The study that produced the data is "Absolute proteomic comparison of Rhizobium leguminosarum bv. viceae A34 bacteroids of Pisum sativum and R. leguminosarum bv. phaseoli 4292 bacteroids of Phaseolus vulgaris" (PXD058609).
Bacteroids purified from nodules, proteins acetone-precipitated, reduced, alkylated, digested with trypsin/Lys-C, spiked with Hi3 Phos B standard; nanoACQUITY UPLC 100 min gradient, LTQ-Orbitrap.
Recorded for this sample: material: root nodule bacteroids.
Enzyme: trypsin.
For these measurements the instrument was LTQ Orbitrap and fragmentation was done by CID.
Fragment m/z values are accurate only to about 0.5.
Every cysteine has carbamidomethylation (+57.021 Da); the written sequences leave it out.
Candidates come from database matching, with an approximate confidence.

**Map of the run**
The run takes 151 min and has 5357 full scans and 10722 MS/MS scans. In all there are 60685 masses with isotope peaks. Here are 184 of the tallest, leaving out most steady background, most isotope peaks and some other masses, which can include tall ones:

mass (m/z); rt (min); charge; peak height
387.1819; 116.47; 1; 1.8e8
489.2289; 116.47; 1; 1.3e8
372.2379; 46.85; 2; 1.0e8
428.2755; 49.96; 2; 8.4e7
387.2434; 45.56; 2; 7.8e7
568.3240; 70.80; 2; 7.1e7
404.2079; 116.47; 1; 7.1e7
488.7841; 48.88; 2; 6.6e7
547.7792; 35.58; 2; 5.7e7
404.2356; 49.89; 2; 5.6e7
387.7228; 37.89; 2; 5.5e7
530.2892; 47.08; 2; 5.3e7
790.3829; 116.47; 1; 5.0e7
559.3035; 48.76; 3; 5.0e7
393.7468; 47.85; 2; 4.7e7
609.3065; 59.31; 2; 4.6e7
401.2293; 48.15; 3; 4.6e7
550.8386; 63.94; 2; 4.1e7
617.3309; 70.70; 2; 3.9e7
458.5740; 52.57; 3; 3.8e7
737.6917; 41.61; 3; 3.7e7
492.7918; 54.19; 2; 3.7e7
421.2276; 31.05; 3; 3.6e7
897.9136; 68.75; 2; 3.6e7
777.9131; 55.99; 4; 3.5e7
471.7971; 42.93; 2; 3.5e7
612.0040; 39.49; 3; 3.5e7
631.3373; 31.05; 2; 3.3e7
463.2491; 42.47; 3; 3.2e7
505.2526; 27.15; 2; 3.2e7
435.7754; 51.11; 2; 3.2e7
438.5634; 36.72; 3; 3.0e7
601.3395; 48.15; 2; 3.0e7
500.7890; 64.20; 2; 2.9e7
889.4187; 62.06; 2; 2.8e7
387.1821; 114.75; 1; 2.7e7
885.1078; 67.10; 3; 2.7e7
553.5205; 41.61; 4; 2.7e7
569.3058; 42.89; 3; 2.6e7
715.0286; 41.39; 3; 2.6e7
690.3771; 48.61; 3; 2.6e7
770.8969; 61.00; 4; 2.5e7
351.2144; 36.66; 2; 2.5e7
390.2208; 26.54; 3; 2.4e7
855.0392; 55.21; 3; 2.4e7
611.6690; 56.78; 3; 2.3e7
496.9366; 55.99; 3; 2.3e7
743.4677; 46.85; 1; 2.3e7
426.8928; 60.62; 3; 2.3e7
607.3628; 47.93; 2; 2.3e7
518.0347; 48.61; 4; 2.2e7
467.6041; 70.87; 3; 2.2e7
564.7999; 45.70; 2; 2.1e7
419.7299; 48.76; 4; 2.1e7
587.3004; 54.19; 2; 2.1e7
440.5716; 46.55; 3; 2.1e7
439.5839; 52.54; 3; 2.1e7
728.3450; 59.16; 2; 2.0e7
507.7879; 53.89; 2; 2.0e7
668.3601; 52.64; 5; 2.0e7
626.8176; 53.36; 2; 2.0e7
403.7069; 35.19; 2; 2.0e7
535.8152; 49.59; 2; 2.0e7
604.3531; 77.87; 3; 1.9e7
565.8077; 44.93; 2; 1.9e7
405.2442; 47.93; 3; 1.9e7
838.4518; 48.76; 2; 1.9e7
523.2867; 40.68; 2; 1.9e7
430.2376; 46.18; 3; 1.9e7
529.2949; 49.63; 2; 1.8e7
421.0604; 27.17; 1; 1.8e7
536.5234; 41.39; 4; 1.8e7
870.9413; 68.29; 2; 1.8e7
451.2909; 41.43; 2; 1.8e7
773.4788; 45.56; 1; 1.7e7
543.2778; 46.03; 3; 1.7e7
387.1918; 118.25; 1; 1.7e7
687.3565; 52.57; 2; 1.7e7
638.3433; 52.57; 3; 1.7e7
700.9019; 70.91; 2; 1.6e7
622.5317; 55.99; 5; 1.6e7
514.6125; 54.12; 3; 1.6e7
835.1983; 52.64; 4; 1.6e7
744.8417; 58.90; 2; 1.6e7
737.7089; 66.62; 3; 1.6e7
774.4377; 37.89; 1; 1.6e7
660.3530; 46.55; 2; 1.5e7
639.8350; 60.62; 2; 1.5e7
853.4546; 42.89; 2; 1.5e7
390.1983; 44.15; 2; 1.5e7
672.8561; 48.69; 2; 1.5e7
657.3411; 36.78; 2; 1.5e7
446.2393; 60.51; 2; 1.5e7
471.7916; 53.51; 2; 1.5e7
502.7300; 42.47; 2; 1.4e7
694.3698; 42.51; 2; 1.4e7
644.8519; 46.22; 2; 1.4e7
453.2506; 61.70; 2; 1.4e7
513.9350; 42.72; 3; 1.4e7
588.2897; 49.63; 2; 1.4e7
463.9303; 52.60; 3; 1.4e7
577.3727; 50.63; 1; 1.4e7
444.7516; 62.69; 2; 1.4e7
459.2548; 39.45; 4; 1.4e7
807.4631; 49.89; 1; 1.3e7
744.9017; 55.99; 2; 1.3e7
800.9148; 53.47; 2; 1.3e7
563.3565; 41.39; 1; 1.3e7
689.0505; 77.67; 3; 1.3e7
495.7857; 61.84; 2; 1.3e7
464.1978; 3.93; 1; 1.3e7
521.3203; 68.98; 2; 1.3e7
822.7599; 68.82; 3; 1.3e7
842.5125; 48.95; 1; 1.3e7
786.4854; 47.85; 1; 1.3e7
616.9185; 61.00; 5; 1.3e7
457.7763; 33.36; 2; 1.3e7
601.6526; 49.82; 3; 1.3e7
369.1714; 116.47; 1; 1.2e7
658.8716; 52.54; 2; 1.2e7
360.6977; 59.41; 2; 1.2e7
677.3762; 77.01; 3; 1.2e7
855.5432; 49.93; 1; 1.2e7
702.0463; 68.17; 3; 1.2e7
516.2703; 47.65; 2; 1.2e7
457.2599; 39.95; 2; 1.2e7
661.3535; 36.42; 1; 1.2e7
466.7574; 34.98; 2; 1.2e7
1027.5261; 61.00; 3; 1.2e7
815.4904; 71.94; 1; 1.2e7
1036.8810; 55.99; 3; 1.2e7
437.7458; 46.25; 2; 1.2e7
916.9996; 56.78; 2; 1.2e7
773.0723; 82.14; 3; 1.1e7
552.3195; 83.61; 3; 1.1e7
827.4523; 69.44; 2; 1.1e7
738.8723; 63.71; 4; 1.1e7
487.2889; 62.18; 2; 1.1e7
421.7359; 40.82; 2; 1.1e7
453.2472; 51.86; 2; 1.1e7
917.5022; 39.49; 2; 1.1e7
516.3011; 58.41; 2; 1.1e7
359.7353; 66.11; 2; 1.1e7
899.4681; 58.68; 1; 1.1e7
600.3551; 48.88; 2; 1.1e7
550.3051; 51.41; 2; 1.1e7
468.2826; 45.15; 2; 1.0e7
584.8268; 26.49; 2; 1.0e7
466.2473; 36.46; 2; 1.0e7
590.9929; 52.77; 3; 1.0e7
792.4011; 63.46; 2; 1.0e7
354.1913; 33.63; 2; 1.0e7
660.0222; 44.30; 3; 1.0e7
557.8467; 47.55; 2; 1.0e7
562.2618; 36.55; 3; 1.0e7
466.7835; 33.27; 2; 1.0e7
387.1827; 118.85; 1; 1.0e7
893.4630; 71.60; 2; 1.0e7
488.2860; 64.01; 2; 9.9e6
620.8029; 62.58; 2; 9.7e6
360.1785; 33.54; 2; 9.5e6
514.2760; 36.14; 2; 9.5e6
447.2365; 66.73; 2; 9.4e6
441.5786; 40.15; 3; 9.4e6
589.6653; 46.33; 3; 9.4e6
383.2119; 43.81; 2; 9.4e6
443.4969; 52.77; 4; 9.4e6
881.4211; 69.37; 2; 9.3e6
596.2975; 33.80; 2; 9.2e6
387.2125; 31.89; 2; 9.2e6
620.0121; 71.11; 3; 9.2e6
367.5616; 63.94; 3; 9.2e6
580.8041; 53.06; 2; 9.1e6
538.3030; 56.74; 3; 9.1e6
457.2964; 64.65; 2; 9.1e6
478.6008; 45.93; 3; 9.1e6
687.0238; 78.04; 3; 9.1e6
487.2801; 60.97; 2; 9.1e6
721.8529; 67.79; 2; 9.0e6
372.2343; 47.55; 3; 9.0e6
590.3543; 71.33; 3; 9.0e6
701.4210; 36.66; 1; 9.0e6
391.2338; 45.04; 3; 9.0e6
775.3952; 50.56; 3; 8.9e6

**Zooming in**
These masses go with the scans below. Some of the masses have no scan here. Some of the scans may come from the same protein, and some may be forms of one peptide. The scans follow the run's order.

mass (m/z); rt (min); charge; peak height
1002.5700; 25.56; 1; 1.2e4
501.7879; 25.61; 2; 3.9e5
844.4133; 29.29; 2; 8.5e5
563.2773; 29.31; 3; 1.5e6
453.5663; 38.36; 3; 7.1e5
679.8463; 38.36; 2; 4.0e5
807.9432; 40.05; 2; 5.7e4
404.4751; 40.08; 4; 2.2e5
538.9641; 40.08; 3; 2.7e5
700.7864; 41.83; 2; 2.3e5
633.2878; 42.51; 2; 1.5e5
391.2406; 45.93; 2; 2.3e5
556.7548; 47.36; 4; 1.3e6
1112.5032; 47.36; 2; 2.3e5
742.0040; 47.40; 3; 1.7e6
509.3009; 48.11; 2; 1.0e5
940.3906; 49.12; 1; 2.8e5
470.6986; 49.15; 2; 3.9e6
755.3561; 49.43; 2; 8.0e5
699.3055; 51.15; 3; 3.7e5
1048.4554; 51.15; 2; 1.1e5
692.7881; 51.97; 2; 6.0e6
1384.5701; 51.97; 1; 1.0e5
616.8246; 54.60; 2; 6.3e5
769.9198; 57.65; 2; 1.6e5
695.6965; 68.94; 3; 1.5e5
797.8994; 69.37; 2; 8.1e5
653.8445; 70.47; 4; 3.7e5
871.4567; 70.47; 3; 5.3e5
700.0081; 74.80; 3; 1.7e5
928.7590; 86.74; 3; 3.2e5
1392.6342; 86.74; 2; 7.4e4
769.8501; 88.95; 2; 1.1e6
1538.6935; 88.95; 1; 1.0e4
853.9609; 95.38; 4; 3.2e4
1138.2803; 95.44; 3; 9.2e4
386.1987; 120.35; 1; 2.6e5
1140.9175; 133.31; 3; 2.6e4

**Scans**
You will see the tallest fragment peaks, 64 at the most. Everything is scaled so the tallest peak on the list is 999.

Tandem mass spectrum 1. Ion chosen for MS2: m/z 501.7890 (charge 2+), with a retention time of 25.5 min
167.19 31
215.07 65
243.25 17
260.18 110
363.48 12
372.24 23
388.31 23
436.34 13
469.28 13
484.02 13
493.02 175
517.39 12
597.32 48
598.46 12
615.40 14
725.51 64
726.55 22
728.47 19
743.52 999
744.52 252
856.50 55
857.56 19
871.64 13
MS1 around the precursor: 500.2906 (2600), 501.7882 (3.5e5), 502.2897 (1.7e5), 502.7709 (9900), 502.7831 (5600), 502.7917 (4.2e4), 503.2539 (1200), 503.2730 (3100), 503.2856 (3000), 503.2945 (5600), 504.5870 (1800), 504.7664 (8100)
Putative peptide: MKPEEIKK [0.99]
From: DUF3126 family protein (A4A59_03425, A0A154IDY8)
Annotated peaks:
- b2, 260.18
- y6++, 372.24
- y3, 388.31
- b4-NH3, 469.28
- prec-H2O++, 493.02
- b5-H2O, 597.32
- b5, 615.40
- y6-H2O, 725.51
- b6, 728.47
- y6, 743.52
- y6 isotope, 744.52
- b7, 856.50
- b7 isotope, 857.56

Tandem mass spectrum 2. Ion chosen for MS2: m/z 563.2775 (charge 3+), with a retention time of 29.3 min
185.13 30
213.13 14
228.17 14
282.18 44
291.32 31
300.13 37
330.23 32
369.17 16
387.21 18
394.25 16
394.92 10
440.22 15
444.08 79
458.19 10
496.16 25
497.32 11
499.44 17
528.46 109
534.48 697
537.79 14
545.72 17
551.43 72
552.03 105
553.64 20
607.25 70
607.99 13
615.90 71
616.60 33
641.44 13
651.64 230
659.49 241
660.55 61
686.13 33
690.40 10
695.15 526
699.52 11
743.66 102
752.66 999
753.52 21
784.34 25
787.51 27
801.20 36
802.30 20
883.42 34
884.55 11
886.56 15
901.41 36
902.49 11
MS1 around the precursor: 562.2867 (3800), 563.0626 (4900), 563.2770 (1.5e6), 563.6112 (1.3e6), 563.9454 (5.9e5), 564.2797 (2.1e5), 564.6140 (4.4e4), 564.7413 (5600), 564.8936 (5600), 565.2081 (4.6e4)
Putative peptide: SPDSAQSEVKPAAEGSK [0.99]
From: EF-hand domain-containing protein (GUK36_27345, A0A6P0DJG6)
Annotated peaks:
- b2, 185.13
- b3-H2O, 282.18
- y3, 291.32
- b3, 300.13
- y7++, 330.23
- y9++, 444.08
- y16-H2O+++, 528.46
- y16+++, 534.48
- y11++, 552.03
- y12++, 615.90
- y13++, 651.64
- y7, 659.49
- y7 isotope, 660.55
- y14++, 695.15
- y15-H2O++, 743.66
- y15++, 752.66
- b8-H2O, 784.34
- y8, 787.51
- y16++, 801.20
- b9-H2O, 883.42
- b9-H2O isotope, 884.55
- y9, 886.56
- b9, 901.41
- b9 isotope, 902.49

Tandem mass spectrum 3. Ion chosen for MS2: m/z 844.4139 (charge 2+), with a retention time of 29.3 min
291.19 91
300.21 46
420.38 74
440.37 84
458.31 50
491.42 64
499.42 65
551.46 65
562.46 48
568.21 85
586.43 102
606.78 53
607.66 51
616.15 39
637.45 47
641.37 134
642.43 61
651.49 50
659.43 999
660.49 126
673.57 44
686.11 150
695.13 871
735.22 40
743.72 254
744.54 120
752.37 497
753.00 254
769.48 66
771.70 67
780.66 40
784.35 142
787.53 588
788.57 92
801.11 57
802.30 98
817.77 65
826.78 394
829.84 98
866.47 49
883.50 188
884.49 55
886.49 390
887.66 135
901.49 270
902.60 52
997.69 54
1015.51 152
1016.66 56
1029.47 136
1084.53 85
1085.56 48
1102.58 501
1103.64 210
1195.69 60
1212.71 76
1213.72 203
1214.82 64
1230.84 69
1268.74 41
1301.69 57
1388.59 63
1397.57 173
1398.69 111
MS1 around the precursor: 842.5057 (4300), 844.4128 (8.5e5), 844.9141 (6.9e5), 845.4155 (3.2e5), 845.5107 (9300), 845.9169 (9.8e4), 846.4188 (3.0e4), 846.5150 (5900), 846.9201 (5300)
Same neutral mass as scan 2, at another charge and at about the same time. Recurring here: that scan's y3, y7, y8, y9, y13++, y14++, y15++ and y16++.
Putative peptide: SPDSAQSEVKPAAEGSK [0.99]
From: EF-hand domain-containing protein (GUK36_27345, A0A6P0DJG6)
Annotated peaks:
- y3, 291.19
- b3, 300.21
- y4, 420.38
- b5-H2O, 440.37
- b5, 458.31
- y5, 491.42
- y6, 562.46
- b6-H2O, 568.21
- b6, 586.43
- y7-H2O, 641.37
- y7-H2O isotope, 642.43
- y13++, 651.49
- y7, 659.43
- y7 isotope, 660.49
- y14-H2O++, 686.11
- y14++, 695.13
- y15++, 752.37
- y8-H2O, 769.48
- b8-H2O, 784.35
- y8, 787.53
- y8 isotope, 788.57
- y16++, 801.11
- b8, 802.30
- b9-H2O, 883.50
- y9, 886.49
- y9 isotope, 887.66
- b9, 901.49
- b9 isotope, 902.60
- y10, 1015.51
- y10 isotope, 1016.66
- b10, 1029.47
- y11-H2O, 1084.53
- y11, 1102.58
- y11 isotope, 1103.64
- y12-H2O, 1212.71
- y12-NH3, 1213.72
- y12-NH3 isotope, 1214.82
- b13, 1268.74
- y13, 1301.69
- y14, 1388.59
- b14, 1397.57
- b14 isotope, 1398.69

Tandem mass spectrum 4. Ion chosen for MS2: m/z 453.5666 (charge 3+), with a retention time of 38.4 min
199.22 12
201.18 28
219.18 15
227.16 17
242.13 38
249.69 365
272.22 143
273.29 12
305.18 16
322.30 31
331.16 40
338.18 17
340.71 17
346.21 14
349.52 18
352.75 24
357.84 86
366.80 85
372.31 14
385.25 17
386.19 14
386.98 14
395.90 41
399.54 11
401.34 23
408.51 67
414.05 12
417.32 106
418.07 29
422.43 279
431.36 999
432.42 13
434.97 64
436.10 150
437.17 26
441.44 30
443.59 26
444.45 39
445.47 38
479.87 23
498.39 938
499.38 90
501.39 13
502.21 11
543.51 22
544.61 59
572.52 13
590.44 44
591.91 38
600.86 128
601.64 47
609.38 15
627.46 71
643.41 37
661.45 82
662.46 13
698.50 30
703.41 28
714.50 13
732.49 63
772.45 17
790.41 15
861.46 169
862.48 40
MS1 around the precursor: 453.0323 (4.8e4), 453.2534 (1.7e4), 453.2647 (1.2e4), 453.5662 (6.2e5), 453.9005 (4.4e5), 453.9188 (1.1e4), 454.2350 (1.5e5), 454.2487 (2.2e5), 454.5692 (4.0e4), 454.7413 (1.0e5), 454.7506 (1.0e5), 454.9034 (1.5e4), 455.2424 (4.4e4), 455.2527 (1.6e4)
Putative peptide: SAGRFAAAEPEPR [0.99]
From: 3-mercaptopyruvate sulfurtransferase (sseA, A0A6P0DK16)
Annotated peaks:
- y3++, 201.18
- y4++, 249.69
- y2, 272.22
- b7-H2O++, 322.30
- b8-H2O++, 357.84
- b8++, 366.80
- y3, 401.34
- b9-H2O++, 422.43
- b9++, 431.36
- b10++, 479.87
- y4, 498.39
- y4 isotope, 499.38
- b11++, 544.61
- b6, 590.44
- y11-H2O++, 591.91
- y11++, 600.86
- y5, 627.46
- b7-H2O, 643.41
- b7, 661.45
- b7 isotope, 662.46
- y6, 698.50
- b8, 732.49
- b9, 861.46
- b9 isotope, 862.48

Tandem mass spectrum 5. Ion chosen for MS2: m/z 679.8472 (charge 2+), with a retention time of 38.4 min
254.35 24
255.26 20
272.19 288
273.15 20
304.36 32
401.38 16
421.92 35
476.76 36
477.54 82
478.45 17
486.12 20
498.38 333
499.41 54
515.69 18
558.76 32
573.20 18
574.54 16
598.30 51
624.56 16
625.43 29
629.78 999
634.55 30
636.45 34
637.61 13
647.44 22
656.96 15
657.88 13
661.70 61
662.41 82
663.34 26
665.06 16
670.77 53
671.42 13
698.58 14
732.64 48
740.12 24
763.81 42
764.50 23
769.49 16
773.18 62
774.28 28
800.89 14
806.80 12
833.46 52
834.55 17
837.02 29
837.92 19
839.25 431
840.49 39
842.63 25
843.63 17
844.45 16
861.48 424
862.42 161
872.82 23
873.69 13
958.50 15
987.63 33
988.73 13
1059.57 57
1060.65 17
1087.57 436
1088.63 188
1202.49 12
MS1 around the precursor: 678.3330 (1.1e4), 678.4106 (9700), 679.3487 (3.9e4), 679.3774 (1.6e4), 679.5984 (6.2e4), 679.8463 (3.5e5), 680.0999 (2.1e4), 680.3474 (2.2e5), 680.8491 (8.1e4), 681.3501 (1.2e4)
The same neutral mass as scan 4, in a different charge state and at about the same time. Shared peaks include that scan's b9, y2 and y4.
Putative peptide: SAGRFAAAEPEPR [0.99]
From: 3-mercaptopyruvate sulfurtransferase (sseA, A0A6P0DK16)
Annotated peaks:
- y2, 272.19
- y4, 498.38
- y4 isotope, 499.41
- y12++, 636.45
- a9, 833.46
- b9, 861.48
- b9 isotope, 862.42
- y9, 987.63
- y9 isotope, 988.73
- a11, 1059.57
- b11, 1087.57
- b11 isotope, 1088.63

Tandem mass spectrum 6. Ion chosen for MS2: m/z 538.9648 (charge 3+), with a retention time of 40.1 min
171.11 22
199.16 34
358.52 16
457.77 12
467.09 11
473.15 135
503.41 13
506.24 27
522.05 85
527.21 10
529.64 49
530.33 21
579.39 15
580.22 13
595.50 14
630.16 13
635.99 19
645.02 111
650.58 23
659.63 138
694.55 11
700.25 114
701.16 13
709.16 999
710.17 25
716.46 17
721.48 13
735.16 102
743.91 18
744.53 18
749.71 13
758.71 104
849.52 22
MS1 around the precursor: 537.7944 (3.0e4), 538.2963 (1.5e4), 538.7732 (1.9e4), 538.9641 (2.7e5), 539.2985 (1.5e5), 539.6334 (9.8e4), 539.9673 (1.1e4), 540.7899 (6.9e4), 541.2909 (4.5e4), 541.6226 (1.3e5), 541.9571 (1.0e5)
Putative peptide: VVVCDRGINARVEK [0.98]
From: Subtilisin-like protease (PHAVU_009G226900g, V7B1B8, Phaseolus vulgaris)
Annotated peaks:
- a2, 171.11
- b2, 199.16
- y12+++, 473.15
- y13+++, 506.24
- y9++, 522.05
- y11-H2O++, 650.58
- y11++, 659.63
- y12-H2O++ or y12-NH3++, 700.25
- y12++, 709.16
- b13++, 735.16
- y13++, 758.71

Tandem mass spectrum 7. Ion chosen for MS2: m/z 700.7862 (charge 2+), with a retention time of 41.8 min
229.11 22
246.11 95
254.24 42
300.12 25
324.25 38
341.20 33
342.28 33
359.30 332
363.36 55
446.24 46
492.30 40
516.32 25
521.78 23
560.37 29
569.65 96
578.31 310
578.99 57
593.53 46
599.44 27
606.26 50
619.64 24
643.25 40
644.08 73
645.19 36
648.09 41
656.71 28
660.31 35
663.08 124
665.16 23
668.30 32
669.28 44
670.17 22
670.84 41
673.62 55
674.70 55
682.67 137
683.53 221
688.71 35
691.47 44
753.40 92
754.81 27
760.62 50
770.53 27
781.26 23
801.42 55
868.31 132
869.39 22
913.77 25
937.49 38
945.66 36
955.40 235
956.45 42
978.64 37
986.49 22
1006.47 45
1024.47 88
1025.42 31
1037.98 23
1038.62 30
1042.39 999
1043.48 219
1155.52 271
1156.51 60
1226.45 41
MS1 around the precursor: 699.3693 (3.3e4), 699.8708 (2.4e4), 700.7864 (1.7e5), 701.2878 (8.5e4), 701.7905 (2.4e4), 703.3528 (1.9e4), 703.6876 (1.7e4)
Putative peptide: NMISSDM(ox)NEGMR [0.99]
From: EF-hand domain-containing protein (GUK36_27345, A0A6P0DJG6)
Annotated peaks:
- b2-NH3, 229.11
- b2, 246.11
- b3-H2O, 341.20
- b3-NH3, 342.28
- b3, 359.30
- y3, 363.36
- b4, 446.24
- y4, 492.30
- b5-NH3, 516.32
- y9++, 521.78
- y10++, 578.31
- y5, 606.26
- y6, 753.40
- y7, 868.31
- y7 isotope, 869.39
- y8, 955.40
- y8 isotope, 956.45
- y9-H2O, 1024.47
- y9, 1042.39
- y9 isotope, 1043.48
- y10, 1155.52
- y10 isotope, 1156.51
- b11, 1226.45

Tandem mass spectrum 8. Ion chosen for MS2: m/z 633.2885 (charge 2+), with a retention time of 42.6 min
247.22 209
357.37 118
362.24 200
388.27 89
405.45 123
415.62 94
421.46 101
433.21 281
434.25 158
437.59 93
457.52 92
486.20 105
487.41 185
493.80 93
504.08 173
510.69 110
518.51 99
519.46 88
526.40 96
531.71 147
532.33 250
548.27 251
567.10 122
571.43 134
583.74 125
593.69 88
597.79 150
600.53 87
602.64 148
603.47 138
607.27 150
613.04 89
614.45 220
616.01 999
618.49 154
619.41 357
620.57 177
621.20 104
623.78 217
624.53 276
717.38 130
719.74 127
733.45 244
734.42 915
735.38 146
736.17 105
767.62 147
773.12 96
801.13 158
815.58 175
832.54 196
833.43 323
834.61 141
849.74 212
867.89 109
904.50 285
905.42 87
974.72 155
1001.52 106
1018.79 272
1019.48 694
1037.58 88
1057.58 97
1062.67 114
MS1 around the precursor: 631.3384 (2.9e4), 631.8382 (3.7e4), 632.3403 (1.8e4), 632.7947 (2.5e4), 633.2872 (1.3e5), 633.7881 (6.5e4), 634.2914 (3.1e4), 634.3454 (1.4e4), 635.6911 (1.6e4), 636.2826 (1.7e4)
Putative peptide: VFDAVDANN(deam)DGK [0.80] or VFDAVDAN(deam)NDGK [0.15]
The fragments leave the site open.
From: EF-hand domain-containing protein (GUK36_27345, A0A6P0DJG6)
Annotated peaks for the first candidate:
- b2, 247.22
- b3, 362.24
- b4, 433.21
- y4, 434.25
- b5, 532.33
- y5, 548.27
- y6, 619.41
- y6 isotope, 620.57
- prec-H2O++, 624.53
- y7-NH3, 717.38
- y7, 734.42
- y7 isotope, 735.38
- b8, 832.54
- y8, 833.43
- y8 isotope, 834.61
- y9, 904.50
- y9 isotope, 905.42
- y10-H2O, 1001.52
- y10, 1019.48

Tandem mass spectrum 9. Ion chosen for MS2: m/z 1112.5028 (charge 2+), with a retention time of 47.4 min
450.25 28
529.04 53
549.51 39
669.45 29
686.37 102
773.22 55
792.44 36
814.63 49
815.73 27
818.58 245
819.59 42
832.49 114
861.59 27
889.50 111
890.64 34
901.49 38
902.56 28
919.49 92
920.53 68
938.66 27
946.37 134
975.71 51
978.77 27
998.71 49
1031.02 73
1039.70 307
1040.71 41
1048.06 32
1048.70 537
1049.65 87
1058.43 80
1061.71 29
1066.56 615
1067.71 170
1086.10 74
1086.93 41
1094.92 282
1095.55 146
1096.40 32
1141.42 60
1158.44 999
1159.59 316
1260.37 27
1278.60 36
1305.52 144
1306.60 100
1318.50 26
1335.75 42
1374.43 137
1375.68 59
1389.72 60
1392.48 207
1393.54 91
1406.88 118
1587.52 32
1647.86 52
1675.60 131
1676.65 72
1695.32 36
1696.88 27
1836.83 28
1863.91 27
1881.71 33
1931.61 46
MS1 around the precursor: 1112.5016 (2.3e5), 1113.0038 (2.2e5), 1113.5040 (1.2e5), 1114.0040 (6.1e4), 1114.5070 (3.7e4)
Putative peptide: WRGECEAGPDFSPSVCNKK [0.99]
From: Subtilisin-like protease (PHAVU_009G226900g, V7B1B8, Phaseolus vulgaris)
Annotated peaks:
- y7, 832.49
- b7, 889.50
- b7 isotope, 890.64
- y8-H2O, 901.49
- y8-H2O isotope, 902.56
- y8, 919.49
- y8 isotope, 920.53
- b8, 946.37
- b18++, 1039.70
- y9, 1066.56
- y9 isotope, 1067.71
- b10-NH3, 1141.42
- b10, 1158.44
- b10 isotope, 1159.59
- y11, 1278.60
- b11, 1305.52
- b11 isotope, 1306.60
- y12, 1335.75
- b12-H2O, 1374.43
- y13-NH3, 1389.72
- b12, 1392.48
- b12 isotope, 1393.54
- y13, 1406.88
- b15, 1675.60
- b15 isotope, 1676.65
- y17-H2O, 1863.91
- y17, 1881.71

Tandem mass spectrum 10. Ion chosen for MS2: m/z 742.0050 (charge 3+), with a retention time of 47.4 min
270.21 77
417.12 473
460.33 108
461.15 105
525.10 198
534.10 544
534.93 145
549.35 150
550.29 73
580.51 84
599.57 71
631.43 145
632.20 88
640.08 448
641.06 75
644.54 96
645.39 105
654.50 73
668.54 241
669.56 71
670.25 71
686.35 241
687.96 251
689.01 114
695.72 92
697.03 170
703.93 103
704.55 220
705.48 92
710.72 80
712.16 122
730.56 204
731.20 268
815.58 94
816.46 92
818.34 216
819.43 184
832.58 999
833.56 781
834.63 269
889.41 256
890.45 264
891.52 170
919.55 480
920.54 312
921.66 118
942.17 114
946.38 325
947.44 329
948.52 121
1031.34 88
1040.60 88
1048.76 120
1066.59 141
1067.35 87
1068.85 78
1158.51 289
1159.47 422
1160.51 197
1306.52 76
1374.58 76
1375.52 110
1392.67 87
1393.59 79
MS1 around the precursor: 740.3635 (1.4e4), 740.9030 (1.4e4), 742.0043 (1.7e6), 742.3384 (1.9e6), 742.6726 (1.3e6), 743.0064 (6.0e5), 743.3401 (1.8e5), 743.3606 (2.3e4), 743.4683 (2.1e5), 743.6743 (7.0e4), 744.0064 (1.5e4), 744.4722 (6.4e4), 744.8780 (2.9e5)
The same neutral mass as scan 9, in a different charge state and at about the same time. Shared peaks include scan 9's b7, b8, b10, b12, y7, y8 and y9.
Putative peptide: WRGECEAGPDFSPSVCNKK [0.90]
From: Subtilisin-like protease (PHAVU_009G226900g, V7B1B8, Phaseolus vulgaris)
Annotated peaks:
- y8++, 460.33
- y9++, 534.10
- y4, 549.35
- y4 isotope, 550.29
- y11++, 640.08
- b11-H2O++, 644.54
- y12++, 668.54
- b12++, 697.03
- y13++, 703.93
- b6, 818.34
- y7, 832.58
- b7, 889.41
- y8, 919.55
- y8 isotope, 920.54
- b8, 946.38
- y9, 1066.59
- b10, 1158.51
- b12-H2O, 1374.58
- b12, 1392.67
- b12 isotope, 1393.59

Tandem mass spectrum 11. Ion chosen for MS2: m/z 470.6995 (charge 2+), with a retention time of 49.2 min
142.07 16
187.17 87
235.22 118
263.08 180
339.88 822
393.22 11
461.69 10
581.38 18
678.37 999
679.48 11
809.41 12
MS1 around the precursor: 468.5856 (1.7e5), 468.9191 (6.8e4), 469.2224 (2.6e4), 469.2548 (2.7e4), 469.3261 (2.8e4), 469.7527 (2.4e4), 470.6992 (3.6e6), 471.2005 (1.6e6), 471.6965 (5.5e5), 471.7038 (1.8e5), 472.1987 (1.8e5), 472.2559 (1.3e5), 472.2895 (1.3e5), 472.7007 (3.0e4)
Putative peptide: MMPGMMSR [0.99]
From: EF-hand domain-containing protein (GUK36_27345, A0A6P0DJG6)
Annotated peaks:
- a2, 235.22
- b2, 263.08
- y6++, 339.88
- y3, 393.22
- y6, 678.37
- y6 isotope, 679.48
- y7, 809.41

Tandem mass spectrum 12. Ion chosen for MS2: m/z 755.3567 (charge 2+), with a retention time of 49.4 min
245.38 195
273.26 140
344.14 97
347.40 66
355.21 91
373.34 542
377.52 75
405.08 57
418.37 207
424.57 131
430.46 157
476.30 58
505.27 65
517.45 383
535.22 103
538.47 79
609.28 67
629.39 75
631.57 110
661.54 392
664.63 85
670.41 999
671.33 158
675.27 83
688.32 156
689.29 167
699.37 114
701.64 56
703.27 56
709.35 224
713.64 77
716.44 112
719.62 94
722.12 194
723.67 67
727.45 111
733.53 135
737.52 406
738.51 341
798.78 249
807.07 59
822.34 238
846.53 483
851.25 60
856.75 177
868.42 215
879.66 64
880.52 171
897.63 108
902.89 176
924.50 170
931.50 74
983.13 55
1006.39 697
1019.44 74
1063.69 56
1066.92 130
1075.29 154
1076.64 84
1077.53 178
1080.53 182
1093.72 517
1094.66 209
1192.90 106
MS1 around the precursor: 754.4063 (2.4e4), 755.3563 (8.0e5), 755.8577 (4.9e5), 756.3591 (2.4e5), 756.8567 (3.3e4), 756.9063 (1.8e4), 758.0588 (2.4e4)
Putative peptide: GIFVSCSAGNSGPEK [0.99]
From: Subtilisin-like protease (PHAVU_009G226900g, V7B1B8, Phaseolus vulgaris)
Annotated peaks:
- y3, 373.34
- y4, 430.46
- a5, 476.30
- y5, 517.45
- y11-H2O++, 538.47
- y6, 631.57
- y13-H2O++, 661.54
- b6, 664.63
- y13++, 670.41
- y7, 688.32
- b7-H2O, 733.53
- b8, 822.34
- y9, 846.53
- b9, 879.66
- y10, 1006.39
- b11-NH3, 1063.69
- y11-NH3, 1076.64
- b11, 1080.53
- y11, 1093.72
- y11 isotope, 1094.66

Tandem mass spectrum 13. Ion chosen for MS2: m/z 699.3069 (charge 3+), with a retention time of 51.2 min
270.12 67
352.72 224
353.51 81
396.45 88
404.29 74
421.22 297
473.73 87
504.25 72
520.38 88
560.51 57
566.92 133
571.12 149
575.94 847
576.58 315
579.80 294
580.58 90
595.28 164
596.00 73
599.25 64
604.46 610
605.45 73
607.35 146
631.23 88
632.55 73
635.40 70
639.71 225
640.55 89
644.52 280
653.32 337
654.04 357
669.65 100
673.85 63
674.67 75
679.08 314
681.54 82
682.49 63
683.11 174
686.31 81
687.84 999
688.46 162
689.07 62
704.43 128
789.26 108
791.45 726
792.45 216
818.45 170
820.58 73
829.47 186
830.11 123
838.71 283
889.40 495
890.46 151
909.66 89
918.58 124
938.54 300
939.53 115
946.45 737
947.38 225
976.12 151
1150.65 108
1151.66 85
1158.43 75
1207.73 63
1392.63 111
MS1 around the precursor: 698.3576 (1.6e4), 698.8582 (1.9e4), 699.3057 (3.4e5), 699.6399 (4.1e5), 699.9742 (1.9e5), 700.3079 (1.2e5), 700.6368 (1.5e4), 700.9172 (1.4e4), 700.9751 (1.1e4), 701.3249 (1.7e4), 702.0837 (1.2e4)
Relative to scan 9, the neutral mass is about 128.09 Da lighter. Shared peaks include scan 9's b7, b8, b10 and b12. Moved by the same mass: scan 9's y7 to 704.43 (y6 here), y8 to 791.45 (y7 here), y9 to 938.54 (y8 here), y11 to 1150.65 (y10 here), y12 to 1207.73 (y11 here).
Putative peptide: WRGECEAGPDFSPSVCNK [0.99]
From: Subtilisin-like protease (PHAVU_009G226900g, V7B1B8, Phaseolus vulgaris)
Annotated peaks:
- y6++, 352.72
- y7++, 396.45
- y3-NH3, 404.29
- y3, 421.22
- b8++, 473.73
- y4, 520.38
- y10-H2O++, 566.92
- y10++, 575.94
- b10++, 579.80
- y11-H2O++, 595.28
- y11++, 604.46
- y5, 607.35
- y12++, 639.71
- b11-H2O++, 644.52
- b11++, 653.32
- y6-H2O, 686.31
- b12-H2O++, 687.84
- y6, 704.43
- b14++, 789.26
- y7, 791.45
- y7 isotope, 792.45
- b6, 818.45
- b15-H2O++, 829.47
- b15++, 838.71
- b7, 889.40
- b7 isotope, 890.46
- b16-H2O++, 909.66
- b16++, 918.58
- y8, 938.54
- y8 isotope, 939.53
- b8, 946.45
- b8 isotope, 947.38
- y10, 1150.65
- y10 isotope, 1151.66
- b10, 1158.43
- y11, 1207.73
- b12, 1392.63

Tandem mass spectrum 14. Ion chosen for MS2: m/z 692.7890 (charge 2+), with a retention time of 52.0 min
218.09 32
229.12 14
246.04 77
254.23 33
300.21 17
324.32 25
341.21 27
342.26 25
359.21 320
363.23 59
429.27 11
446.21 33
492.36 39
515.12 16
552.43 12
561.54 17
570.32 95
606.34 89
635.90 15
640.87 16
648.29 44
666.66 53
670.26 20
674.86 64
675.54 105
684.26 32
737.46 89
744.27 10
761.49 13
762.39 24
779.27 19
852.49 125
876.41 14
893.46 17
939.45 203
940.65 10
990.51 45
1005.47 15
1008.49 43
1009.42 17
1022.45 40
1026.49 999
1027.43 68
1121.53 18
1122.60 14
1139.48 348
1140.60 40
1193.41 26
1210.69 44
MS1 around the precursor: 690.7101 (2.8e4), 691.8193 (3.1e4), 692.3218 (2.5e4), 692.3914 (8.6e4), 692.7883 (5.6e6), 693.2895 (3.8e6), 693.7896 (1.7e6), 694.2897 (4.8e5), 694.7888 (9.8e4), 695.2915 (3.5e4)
Against scan 7, this peptide measures about 15.99 Da lighter. Recurring here: scan 7's b2, b3, b4, y3, y4 and y5. Shifted by that mass: scan 7's b11 to 1210.69, y6 to 737.46, y7 to 852.49, y8 to 939.45, y9 to 1026.49.
Putative peptide: NMISSDMNEGMR [0.99]
From: EF-hand domain-containing protein (GUK36_27345, A0A6P0DJG6)
Annotated peaks:
- a2, 218.09
- b2-NH3, 229.12
- b2, 246.04
- b3-H2O, 341.21
- b3, 359.21
- y3, 363.23
- b4-NH3, 429.27
- b4, 446.21
- y4, 492.36
- y10++, 570.32
- y5, 606.34
- b6, 648.29
- y6, 737.46
- b7-NH3, 762.39
- y7, 852.49
- b8, 893.46
- y8, 939.45
- y9-H2O, 1008.49
- b9, 1022.45
- y9, 1026.49
- y9 isotope, 1027.43
- y10, 1139.48
- y10 isotope, 1140.60
- b11-NH3, 1193.41
- b11, 1210.69

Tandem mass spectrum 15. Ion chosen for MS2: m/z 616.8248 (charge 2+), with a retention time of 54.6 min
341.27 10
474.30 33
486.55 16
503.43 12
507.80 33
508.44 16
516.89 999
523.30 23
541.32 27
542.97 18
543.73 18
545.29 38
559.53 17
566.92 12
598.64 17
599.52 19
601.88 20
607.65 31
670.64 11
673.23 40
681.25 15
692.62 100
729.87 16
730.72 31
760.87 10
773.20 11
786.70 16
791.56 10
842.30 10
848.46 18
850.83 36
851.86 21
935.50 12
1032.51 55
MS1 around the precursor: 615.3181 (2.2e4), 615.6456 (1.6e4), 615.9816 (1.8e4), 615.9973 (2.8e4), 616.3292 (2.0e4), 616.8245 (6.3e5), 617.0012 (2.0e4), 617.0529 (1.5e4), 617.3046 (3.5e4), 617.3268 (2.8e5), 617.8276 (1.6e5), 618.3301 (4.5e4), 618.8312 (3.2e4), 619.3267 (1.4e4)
Putative peptide: SLPSGVFANQGR [0.99]
From: 3-mercaptopyruvate sulfurtransferase (sseA, A0A6P0DK16)
Annotated peaks:
- y4, 474.30
- y10-H2O++, 507.80
- y10++, 516.89
- b6-H2O, 523.30
- b6, 541.32
- y5, 545.29
- y6, 692.62
- y10, 1032.51

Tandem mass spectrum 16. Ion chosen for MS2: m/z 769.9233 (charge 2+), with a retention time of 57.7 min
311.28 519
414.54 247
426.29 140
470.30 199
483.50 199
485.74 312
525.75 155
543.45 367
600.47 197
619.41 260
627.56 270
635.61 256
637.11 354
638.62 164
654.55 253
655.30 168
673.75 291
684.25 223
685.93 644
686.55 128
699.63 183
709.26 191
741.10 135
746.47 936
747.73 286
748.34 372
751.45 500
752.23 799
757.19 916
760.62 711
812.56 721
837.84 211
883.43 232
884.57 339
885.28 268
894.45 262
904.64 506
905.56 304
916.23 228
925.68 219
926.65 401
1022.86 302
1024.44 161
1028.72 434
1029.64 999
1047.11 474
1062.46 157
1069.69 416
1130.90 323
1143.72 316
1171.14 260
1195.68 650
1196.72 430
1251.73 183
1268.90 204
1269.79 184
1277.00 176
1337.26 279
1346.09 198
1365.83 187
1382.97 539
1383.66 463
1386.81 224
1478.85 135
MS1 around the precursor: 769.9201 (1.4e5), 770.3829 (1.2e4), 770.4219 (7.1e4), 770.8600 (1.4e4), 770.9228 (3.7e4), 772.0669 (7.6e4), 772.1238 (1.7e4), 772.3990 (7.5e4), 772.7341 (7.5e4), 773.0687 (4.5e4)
Putative peptide: no confident match

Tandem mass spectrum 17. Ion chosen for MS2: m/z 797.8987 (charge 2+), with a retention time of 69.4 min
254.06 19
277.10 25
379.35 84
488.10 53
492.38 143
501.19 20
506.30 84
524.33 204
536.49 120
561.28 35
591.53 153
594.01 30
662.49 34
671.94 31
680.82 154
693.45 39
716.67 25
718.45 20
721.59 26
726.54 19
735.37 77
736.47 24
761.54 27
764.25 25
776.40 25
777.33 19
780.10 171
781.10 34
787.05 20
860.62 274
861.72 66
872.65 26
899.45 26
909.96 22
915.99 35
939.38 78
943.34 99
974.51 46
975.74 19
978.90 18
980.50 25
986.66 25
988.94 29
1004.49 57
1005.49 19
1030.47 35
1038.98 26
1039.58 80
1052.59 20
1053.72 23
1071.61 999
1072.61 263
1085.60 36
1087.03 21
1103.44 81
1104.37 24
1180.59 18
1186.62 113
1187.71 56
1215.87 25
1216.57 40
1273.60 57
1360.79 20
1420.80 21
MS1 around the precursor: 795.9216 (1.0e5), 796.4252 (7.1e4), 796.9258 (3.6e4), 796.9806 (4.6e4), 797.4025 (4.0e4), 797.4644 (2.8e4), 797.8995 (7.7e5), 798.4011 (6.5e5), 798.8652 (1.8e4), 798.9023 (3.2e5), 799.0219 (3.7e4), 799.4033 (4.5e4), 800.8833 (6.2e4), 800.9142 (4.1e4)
Putative peptide: YASSDPNPTAVLGFR [0.99]
From: Subtilisin-like protease (PHAVU_009G226900g, V7B1B8, Phaseolus vulgaris)
Annotated peaks:
- y3, 379.35
- y4, 492.38
- b5-H2O, 506.30
- b5, 524.33
- y10++, 536.49
- y5, 591.53
- y11++, 594.01
- y6, 662.49
- y13++, 680.82
- b7-NH3, 718.45
- b7, 735.37
- b7 isotope, 736.47
- y8, 860.62
- y8 isotope, 861.72
- y9, 974.51
- b10, 1004.49
- b10 isotope, 1005.49
- y10-H2O, 1053.72
- y10, 1071.61
- y10 isotope, 1072.61
- b11-H2O, 1085.60
- b11, 1103.44
- b11 isotope, 1104.37
- y11, 1186.62
- y11 isotope, 1187.71
- b12, 1216.57
- y13, 1360.79
- b14, 1420.80

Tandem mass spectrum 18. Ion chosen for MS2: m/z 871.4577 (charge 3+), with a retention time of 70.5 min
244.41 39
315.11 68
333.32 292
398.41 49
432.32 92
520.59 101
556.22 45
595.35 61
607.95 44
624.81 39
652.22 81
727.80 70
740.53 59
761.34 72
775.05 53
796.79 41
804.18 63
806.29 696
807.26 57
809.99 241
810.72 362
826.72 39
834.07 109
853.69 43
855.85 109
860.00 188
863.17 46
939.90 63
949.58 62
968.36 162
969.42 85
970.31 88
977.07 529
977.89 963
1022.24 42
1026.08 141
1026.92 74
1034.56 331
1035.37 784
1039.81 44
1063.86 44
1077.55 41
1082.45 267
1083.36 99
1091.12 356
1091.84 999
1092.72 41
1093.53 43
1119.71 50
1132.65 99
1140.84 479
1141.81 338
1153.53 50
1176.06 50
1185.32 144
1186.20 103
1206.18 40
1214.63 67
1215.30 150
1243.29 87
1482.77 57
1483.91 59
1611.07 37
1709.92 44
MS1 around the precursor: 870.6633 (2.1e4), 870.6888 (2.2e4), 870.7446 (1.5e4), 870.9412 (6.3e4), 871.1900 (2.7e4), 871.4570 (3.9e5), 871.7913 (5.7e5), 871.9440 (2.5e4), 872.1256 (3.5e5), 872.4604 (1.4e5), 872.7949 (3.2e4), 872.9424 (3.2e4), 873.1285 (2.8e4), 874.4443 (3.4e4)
Putative peptide: NAFVLDGGLDGWKAEGRPLETAAPK [0.99]
From: 3-mercaptopyruvate sulfurtransferase (sseA, A0A6P0DK16)
Annotated peaks:
- b3, 333.32
- b4, 432.32
- y10++, 520.59
- y21+++, 727.80
- y15++, 806.29
- y23+++, 809.99
- y19-H2O++ or y19-NH3++, 968.36
- y19++, 977.07
- y20++, 1034.56
- y10, 1039.81
- b20++, 1063.86
- y21-H2O++ or y21-NH3++, 1082.45
- y21++, 1091.12
- y22++, 1140.84
- b23-H2O++, 1176.06
- b23++, 1185.32
- y15, 1611.07

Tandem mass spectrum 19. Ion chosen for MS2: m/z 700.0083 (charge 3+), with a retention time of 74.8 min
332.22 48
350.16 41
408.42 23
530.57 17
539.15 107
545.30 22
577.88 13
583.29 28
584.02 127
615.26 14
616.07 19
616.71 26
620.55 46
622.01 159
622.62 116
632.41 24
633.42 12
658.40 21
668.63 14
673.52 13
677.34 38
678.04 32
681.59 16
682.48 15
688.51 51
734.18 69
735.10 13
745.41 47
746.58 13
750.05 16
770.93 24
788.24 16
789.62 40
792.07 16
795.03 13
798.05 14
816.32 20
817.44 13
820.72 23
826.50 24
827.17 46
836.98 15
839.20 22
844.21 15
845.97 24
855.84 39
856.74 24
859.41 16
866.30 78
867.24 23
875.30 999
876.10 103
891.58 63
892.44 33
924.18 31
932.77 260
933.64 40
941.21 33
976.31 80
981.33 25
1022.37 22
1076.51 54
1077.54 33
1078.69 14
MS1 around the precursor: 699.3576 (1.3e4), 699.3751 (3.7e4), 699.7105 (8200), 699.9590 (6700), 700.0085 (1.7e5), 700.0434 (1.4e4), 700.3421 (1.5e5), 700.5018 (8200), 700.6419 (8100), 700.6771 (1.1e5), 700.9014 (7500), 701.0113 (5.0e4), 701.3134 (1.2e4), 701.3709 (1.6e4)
Putative peptide: FSDPGQLNYPSFSIHFGGK [0.99]
From: Subtilisin-like protease (PHAVU_009G226900g, V7B1B8, Phaseolus vulgaris)
Annotated peaks:
- b3-H2O, 332.22
- b3, 350.16
- y10++, 539.15
- y5, 545.30
- y16+++, 584.02
- y11++, 620.55
- y17+++, 622.01
- b6, 632.41
- b6 isotope, 633.42
- y6, 658.40
- y15++, 826.50
- b15++, 845.97
- y16++, 875.30
- y17++, 932.77
- y18++ or b18++, 976.31
- b9, 1022.37
- y10, 1076.51
- y10 isotope, 1077.54

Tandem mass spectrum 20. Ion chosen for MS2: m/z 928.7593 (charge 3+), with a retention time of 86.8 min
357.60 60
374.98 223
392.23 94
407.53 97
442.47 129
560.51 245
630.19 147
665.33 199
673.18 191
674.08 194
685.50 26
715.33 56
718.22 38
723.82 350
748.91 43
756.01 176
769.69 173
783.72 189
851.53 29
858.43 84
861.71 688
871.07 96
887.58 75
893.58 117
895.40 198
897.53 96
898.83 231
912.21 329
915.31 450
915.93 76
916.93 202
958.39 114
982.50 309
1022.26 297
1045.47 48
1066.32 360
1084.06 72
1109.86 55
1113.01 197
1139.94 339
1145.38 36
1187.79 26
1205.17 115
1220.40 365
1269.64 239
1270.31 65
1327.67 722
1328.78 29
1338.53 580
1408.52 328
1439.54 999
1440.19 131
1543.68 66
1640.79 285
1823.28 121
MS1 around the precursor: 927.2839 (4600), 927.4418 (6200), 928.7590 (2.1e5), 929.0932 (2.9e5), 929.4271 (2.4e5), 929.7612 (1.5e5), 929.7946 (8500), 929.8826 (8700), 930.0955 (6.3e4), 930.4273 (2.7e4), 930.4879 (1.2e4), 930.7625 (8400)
Putative peptide: VFDAVDANNDGKVTPEEMQAFMQDI [0.90]
From: EF-hand domain-containing protein (GUK36_27345, A0A6P0DJG6)
Annotated peaks:
- y3, 374.98
- b13++, 673.18
- b7, 718.22
- b14++, 723.82
- b18-NH3++ or b18-H2O++, 958.39
- b19-H2O++ or b19-NH3++, 1022.26
- b20++, 1066.32
- b21++, 1139.94
- y23++ or b23++, 1269.64
- y11, 1338.53
- y12, 1439.54
- b15, 1543.68

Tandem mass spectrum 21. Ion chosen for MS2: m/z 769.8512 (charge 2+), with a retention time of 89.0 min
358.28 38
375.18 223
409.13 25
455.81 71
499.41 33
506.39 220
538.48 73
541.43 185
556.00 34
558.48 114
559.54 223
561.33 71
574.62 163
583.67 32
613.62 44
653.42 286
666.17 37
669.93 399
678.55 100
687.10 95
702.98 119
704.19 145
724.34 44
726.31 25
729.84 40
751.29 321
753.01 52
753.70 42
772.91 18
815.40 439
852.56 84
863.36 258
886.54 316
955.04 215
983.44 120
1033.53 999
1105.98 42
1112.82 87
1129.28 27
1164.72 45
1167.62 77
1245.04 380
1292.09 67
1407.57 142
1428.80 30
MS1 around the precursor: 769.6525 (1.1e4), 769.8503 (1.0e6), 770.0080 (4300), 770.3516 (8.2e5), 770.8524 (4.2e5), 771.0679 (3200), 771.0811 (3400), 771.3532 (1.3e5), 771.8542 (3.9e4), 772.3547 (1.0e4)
Putative peptide: VTPEEMQAFMQDI [0.99]
From: EF-hand domain-containing protein (GUK36_27345, A0A6P0DJG6)
Annotated peaks:
- y3-NH3, 358.28
- y3, 375.18
- b4-H2O, 409.13
- y4, 506.39
- b5-H2O, 538.48
- y5, 653.42
- y6, 724.34
- b7, 815.40
- y7, 852.56
- b8, 886.54
- y8, 983.44
- b9, 1033.53
- y9, 1112.82
- b10, 1164.72
- b12, 1407.57

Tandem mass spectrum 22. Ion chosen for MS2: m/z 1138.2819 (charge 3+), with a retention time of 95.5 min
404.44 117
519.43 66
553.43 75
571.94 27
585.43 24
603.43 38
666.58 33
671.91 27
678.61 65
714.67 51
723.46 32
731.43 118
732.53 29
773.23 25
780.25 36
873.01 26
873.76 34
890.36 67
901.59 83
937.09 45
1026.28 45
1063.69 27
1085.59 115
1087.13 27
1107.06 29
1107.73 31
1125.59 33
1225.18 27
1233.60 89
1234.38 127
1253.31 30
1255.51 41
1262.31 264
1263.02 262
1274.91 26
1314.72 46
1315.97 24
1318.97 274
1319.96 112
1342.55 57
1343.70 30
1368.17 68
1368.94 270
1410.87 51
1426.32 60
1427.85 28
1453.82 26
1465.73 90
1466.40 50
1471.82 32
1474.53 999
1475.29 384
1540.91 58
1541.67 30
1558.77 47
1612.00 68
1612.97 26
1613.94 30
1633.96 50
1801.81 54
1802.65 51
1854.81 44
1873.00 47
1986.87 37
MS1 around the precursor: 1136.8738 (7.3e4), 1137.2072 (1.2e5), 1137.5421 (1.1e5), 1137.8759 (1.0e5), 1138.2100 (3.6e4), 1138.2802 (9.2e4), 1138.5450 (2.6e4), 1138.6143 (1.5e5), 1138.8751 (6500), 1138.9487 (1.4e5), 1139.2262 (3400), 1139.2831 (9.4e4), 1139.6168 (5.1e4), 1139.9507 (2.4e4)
Putative peptide: (pyro)-QILKPDVIGPGVNILAGWSESIGPSGLPDDTRK [0.99]
From: Subtilisin-like protease (PHAVU_009G226900g, V7B1B8, Phaseolus vulgaris)
Annotated peaks:
- y3, 404.44
- y4, 519.43
- y11++, 571.94
- y13++, 671.91
- b6, 678.61
- y6, 731.43
- y6 isotope, 732.53
- y16++, 873.01
- y8 or y17++, 901.59
- y18++, 937.09
- y10, 1085.59
- y21++, 1107.06
- y11-NH3, 1125.59
- y24++, 1233.60
- y25-H2O++, 1253.31
- y12, 1255.51
- y25++, 1262.31
- b13, 1314.72
- y26++, 1318.97
- y27++, 1368.17
- b14-NH3, 1410.87
- b14, 1427.85
- y14-H2O, 1453.82
- y29-H2O++ or y29-NH3++, 1465.73
- y14, 1471.82
- y29++, 1474.53
- b15, 1540.91
- y15, 1558.77
- b16, 1612.00
- b16 isotope, 1612.97
- b32++, 1633.96
- y17, 1801.81
- y17 isotope, 1802.65
- y18, 1873.00

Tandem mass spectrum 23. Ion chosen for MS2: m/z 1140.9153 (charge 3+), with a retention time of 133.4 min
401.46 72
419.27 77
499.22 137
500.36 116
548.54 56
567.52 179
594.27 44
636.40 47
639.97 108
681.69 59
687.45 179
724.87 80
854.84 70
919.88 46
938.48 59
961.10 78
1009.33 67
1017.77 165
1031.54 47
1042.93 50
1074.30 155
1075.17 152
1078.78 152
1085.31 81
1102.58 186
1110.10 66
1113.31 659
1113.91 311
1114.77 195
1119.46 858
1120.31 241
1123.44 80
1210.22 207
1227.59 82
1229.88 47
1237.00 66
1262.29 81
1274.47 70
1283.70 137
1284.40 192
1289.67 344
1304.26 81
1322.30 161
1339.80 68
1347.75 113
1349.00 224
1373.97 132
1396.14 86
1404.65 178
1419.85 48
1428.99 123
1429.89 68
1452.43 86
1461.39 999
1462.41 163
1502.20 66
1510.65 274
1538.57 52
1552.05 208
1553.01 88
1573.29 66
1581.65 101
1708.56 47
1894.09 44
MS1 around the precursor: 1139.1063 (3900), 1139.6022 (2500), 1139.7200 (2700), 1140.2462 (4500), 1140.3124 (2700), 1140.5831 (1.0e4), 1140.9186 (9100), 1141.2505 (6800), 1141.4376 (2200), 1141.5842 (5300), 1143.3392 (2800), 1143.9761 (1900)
Putative peptide: none found

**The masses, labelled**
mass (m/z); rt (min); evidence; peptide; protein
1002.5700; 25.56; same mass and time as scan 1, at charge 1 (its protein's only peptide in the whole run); MKPEEIKK; DUF3126 family protein (A0A154IDY8) (rests on one peptide)
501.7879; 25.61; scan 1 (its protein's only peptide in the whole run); MKPEEIKK; DUF3126 family protein (A0A154IDY8) (rests on one peptide)
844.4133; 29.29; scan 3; SPDSAQSEVKPAAEGSK; EF-hand domain-containing protein (A0A6P0DJG6)
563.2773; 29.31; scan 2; SPDSAQSEVKPAAEGSK; EF-hand domain-containing protein (A0A6P0DJG6)
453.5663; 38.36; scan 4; SAGRFAAAEPEPR; sseA
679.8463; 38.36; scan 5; SAGRFAAAEPEPR; sseA
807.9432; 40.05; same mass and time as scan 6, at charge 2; VVVCDRGINARVEK; Subtilisin-like protease (V7B1B8)
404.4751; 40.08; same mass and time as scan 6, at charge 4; VVVCDRGINARVEK; Subtilisin-like protease (V7B1B8)
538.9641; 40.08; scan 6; VVVCDRGINARVEK; Subtilisin-like protease (V7B1B8)
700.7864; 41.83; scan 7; NMISSDM(ox)NEGMR; EF-hand domain-containing protein (A0A6P0DJG6)
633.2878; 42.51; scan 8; VFDAVDANN(deam)DGK (site uncertain); EF-hand domain-containing protein (A0A6P0DJG6)
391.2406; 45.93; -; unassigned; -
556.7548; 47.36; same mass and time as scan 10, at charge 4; WRGECEAGPDFSPSVCNKK; Subtilisin-like protease (V7B1B8)
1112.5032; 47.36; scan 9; WRGECEAGPDFSPSVCNKK; Subtilisin-like protease (V7B1B8)
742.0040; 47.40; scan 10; WRGECEAGPDFSPSVCNKK; Subtilisin-like protease (V7B1B8)
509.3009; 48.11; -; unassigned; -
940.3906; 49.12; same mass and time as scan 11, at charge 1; MMPGMMSR; EF-hand domain-containing protein (A0A6P0DJG6)
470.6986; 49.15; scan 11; MMPGMMSR; EF-hand domain-containing protein (A0A6P0DJG6)
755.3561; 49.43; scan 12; GIFVSCSAGNSGPEK; Subtilisin-like protease (V7B1B8)
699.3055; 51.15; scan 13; WRGECEAGPDFSPSVCNK; Subtilisin-like protease (V7B1B8)
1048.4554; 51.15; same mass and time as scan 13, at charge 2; WRGECEAGPDFSPSVCNK; Subtilisin-like protease (V7B1B8)
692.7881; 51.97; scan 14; NMISSDMNEGMR; EF-hand domain-containing protein (A0A6P0DJG6)
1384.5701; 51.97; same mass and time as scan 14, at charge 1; NMISSDMNEGMR; EF-hand domain-containing protein (A0A6P0DJG6)
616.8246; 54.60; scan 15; SLPSGVFANQGR; sseA
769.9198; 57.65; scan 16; unassigned; -
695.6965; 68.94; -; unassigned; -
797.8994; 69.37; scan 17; YASSDPNPTAVLGFR; Subtilisin-like protease (V7B1B8)
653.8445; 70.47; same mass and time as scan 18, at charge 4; NAFVLDGGLDGWKAEGRPLETAAPK; sseA
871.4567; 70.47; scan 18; NAFVLDGGLDGWKAEGRPLETAAPK; sseA
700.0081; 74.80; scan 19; FSDPGQLNYPSFSIHFGGK; Subtilisin-like protease (V7B1B8)
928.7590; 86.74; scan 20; VFDAVDANNDGKVTPEEMQAFMQDI; EF-hand domain-containing protein (A0A6P0DJG6)
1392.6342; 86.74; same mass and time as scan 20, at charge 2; VFDAVDANNDGKVTPEEMQAFMQDI; EF-hand domain-containing protein (A0A6P0DJG6)
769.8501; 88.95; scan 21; VTPEEMQAFMQDI; EF-hand domain-containing protein (A0A6P0DJG6)
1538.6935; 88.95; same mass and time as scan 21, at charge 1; VTPEEMQAFMQDI; EF-hand domain-containing protein (A0A6P0DJG6)
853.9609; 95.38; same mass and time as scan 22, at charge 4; (pyro)-QILKPDVIGPGVNILAGWSESIGPSGLPDDTRK; Subtilisin-like protease (V7B1B8)
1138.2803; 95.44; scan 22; (pyro)-QILKPDVIGPGVNILAGWSESIGPSGLPDDTRK; Subtilisin-like protease (V7B1B8)
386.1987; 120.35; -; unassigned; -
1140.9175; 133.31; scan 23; unassigned; -

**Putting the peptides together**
- Scans 2, 3, 7, 8, 11, 14, 20 and 21: 6 peptides of EF-hand domain-containing protein (GUK36_27345, A0A6P0DJG6). These scans cover residues 41-77 and 114-138 of its 138 residues.
- Scans 4, 5, 15 and 18: 3 peptides of 3-mercaptopyruvate sulfurtransferase (sseA, A0A6P0DK16). These scans cover residues 117-141, 178-190 and 203-214 of its 289 residues.
- Scans 6, 9, 10, 12, 13, 17, 19 and 22: 7 peptides of Subtilisin-like protease (PHAVU_009G226900g, V7B1B8, Phaseolus vulgaris). These scans cover residues 164-182, 308-322, 401-414, 461-475, 501-533 and 653-671 of its 761 residues.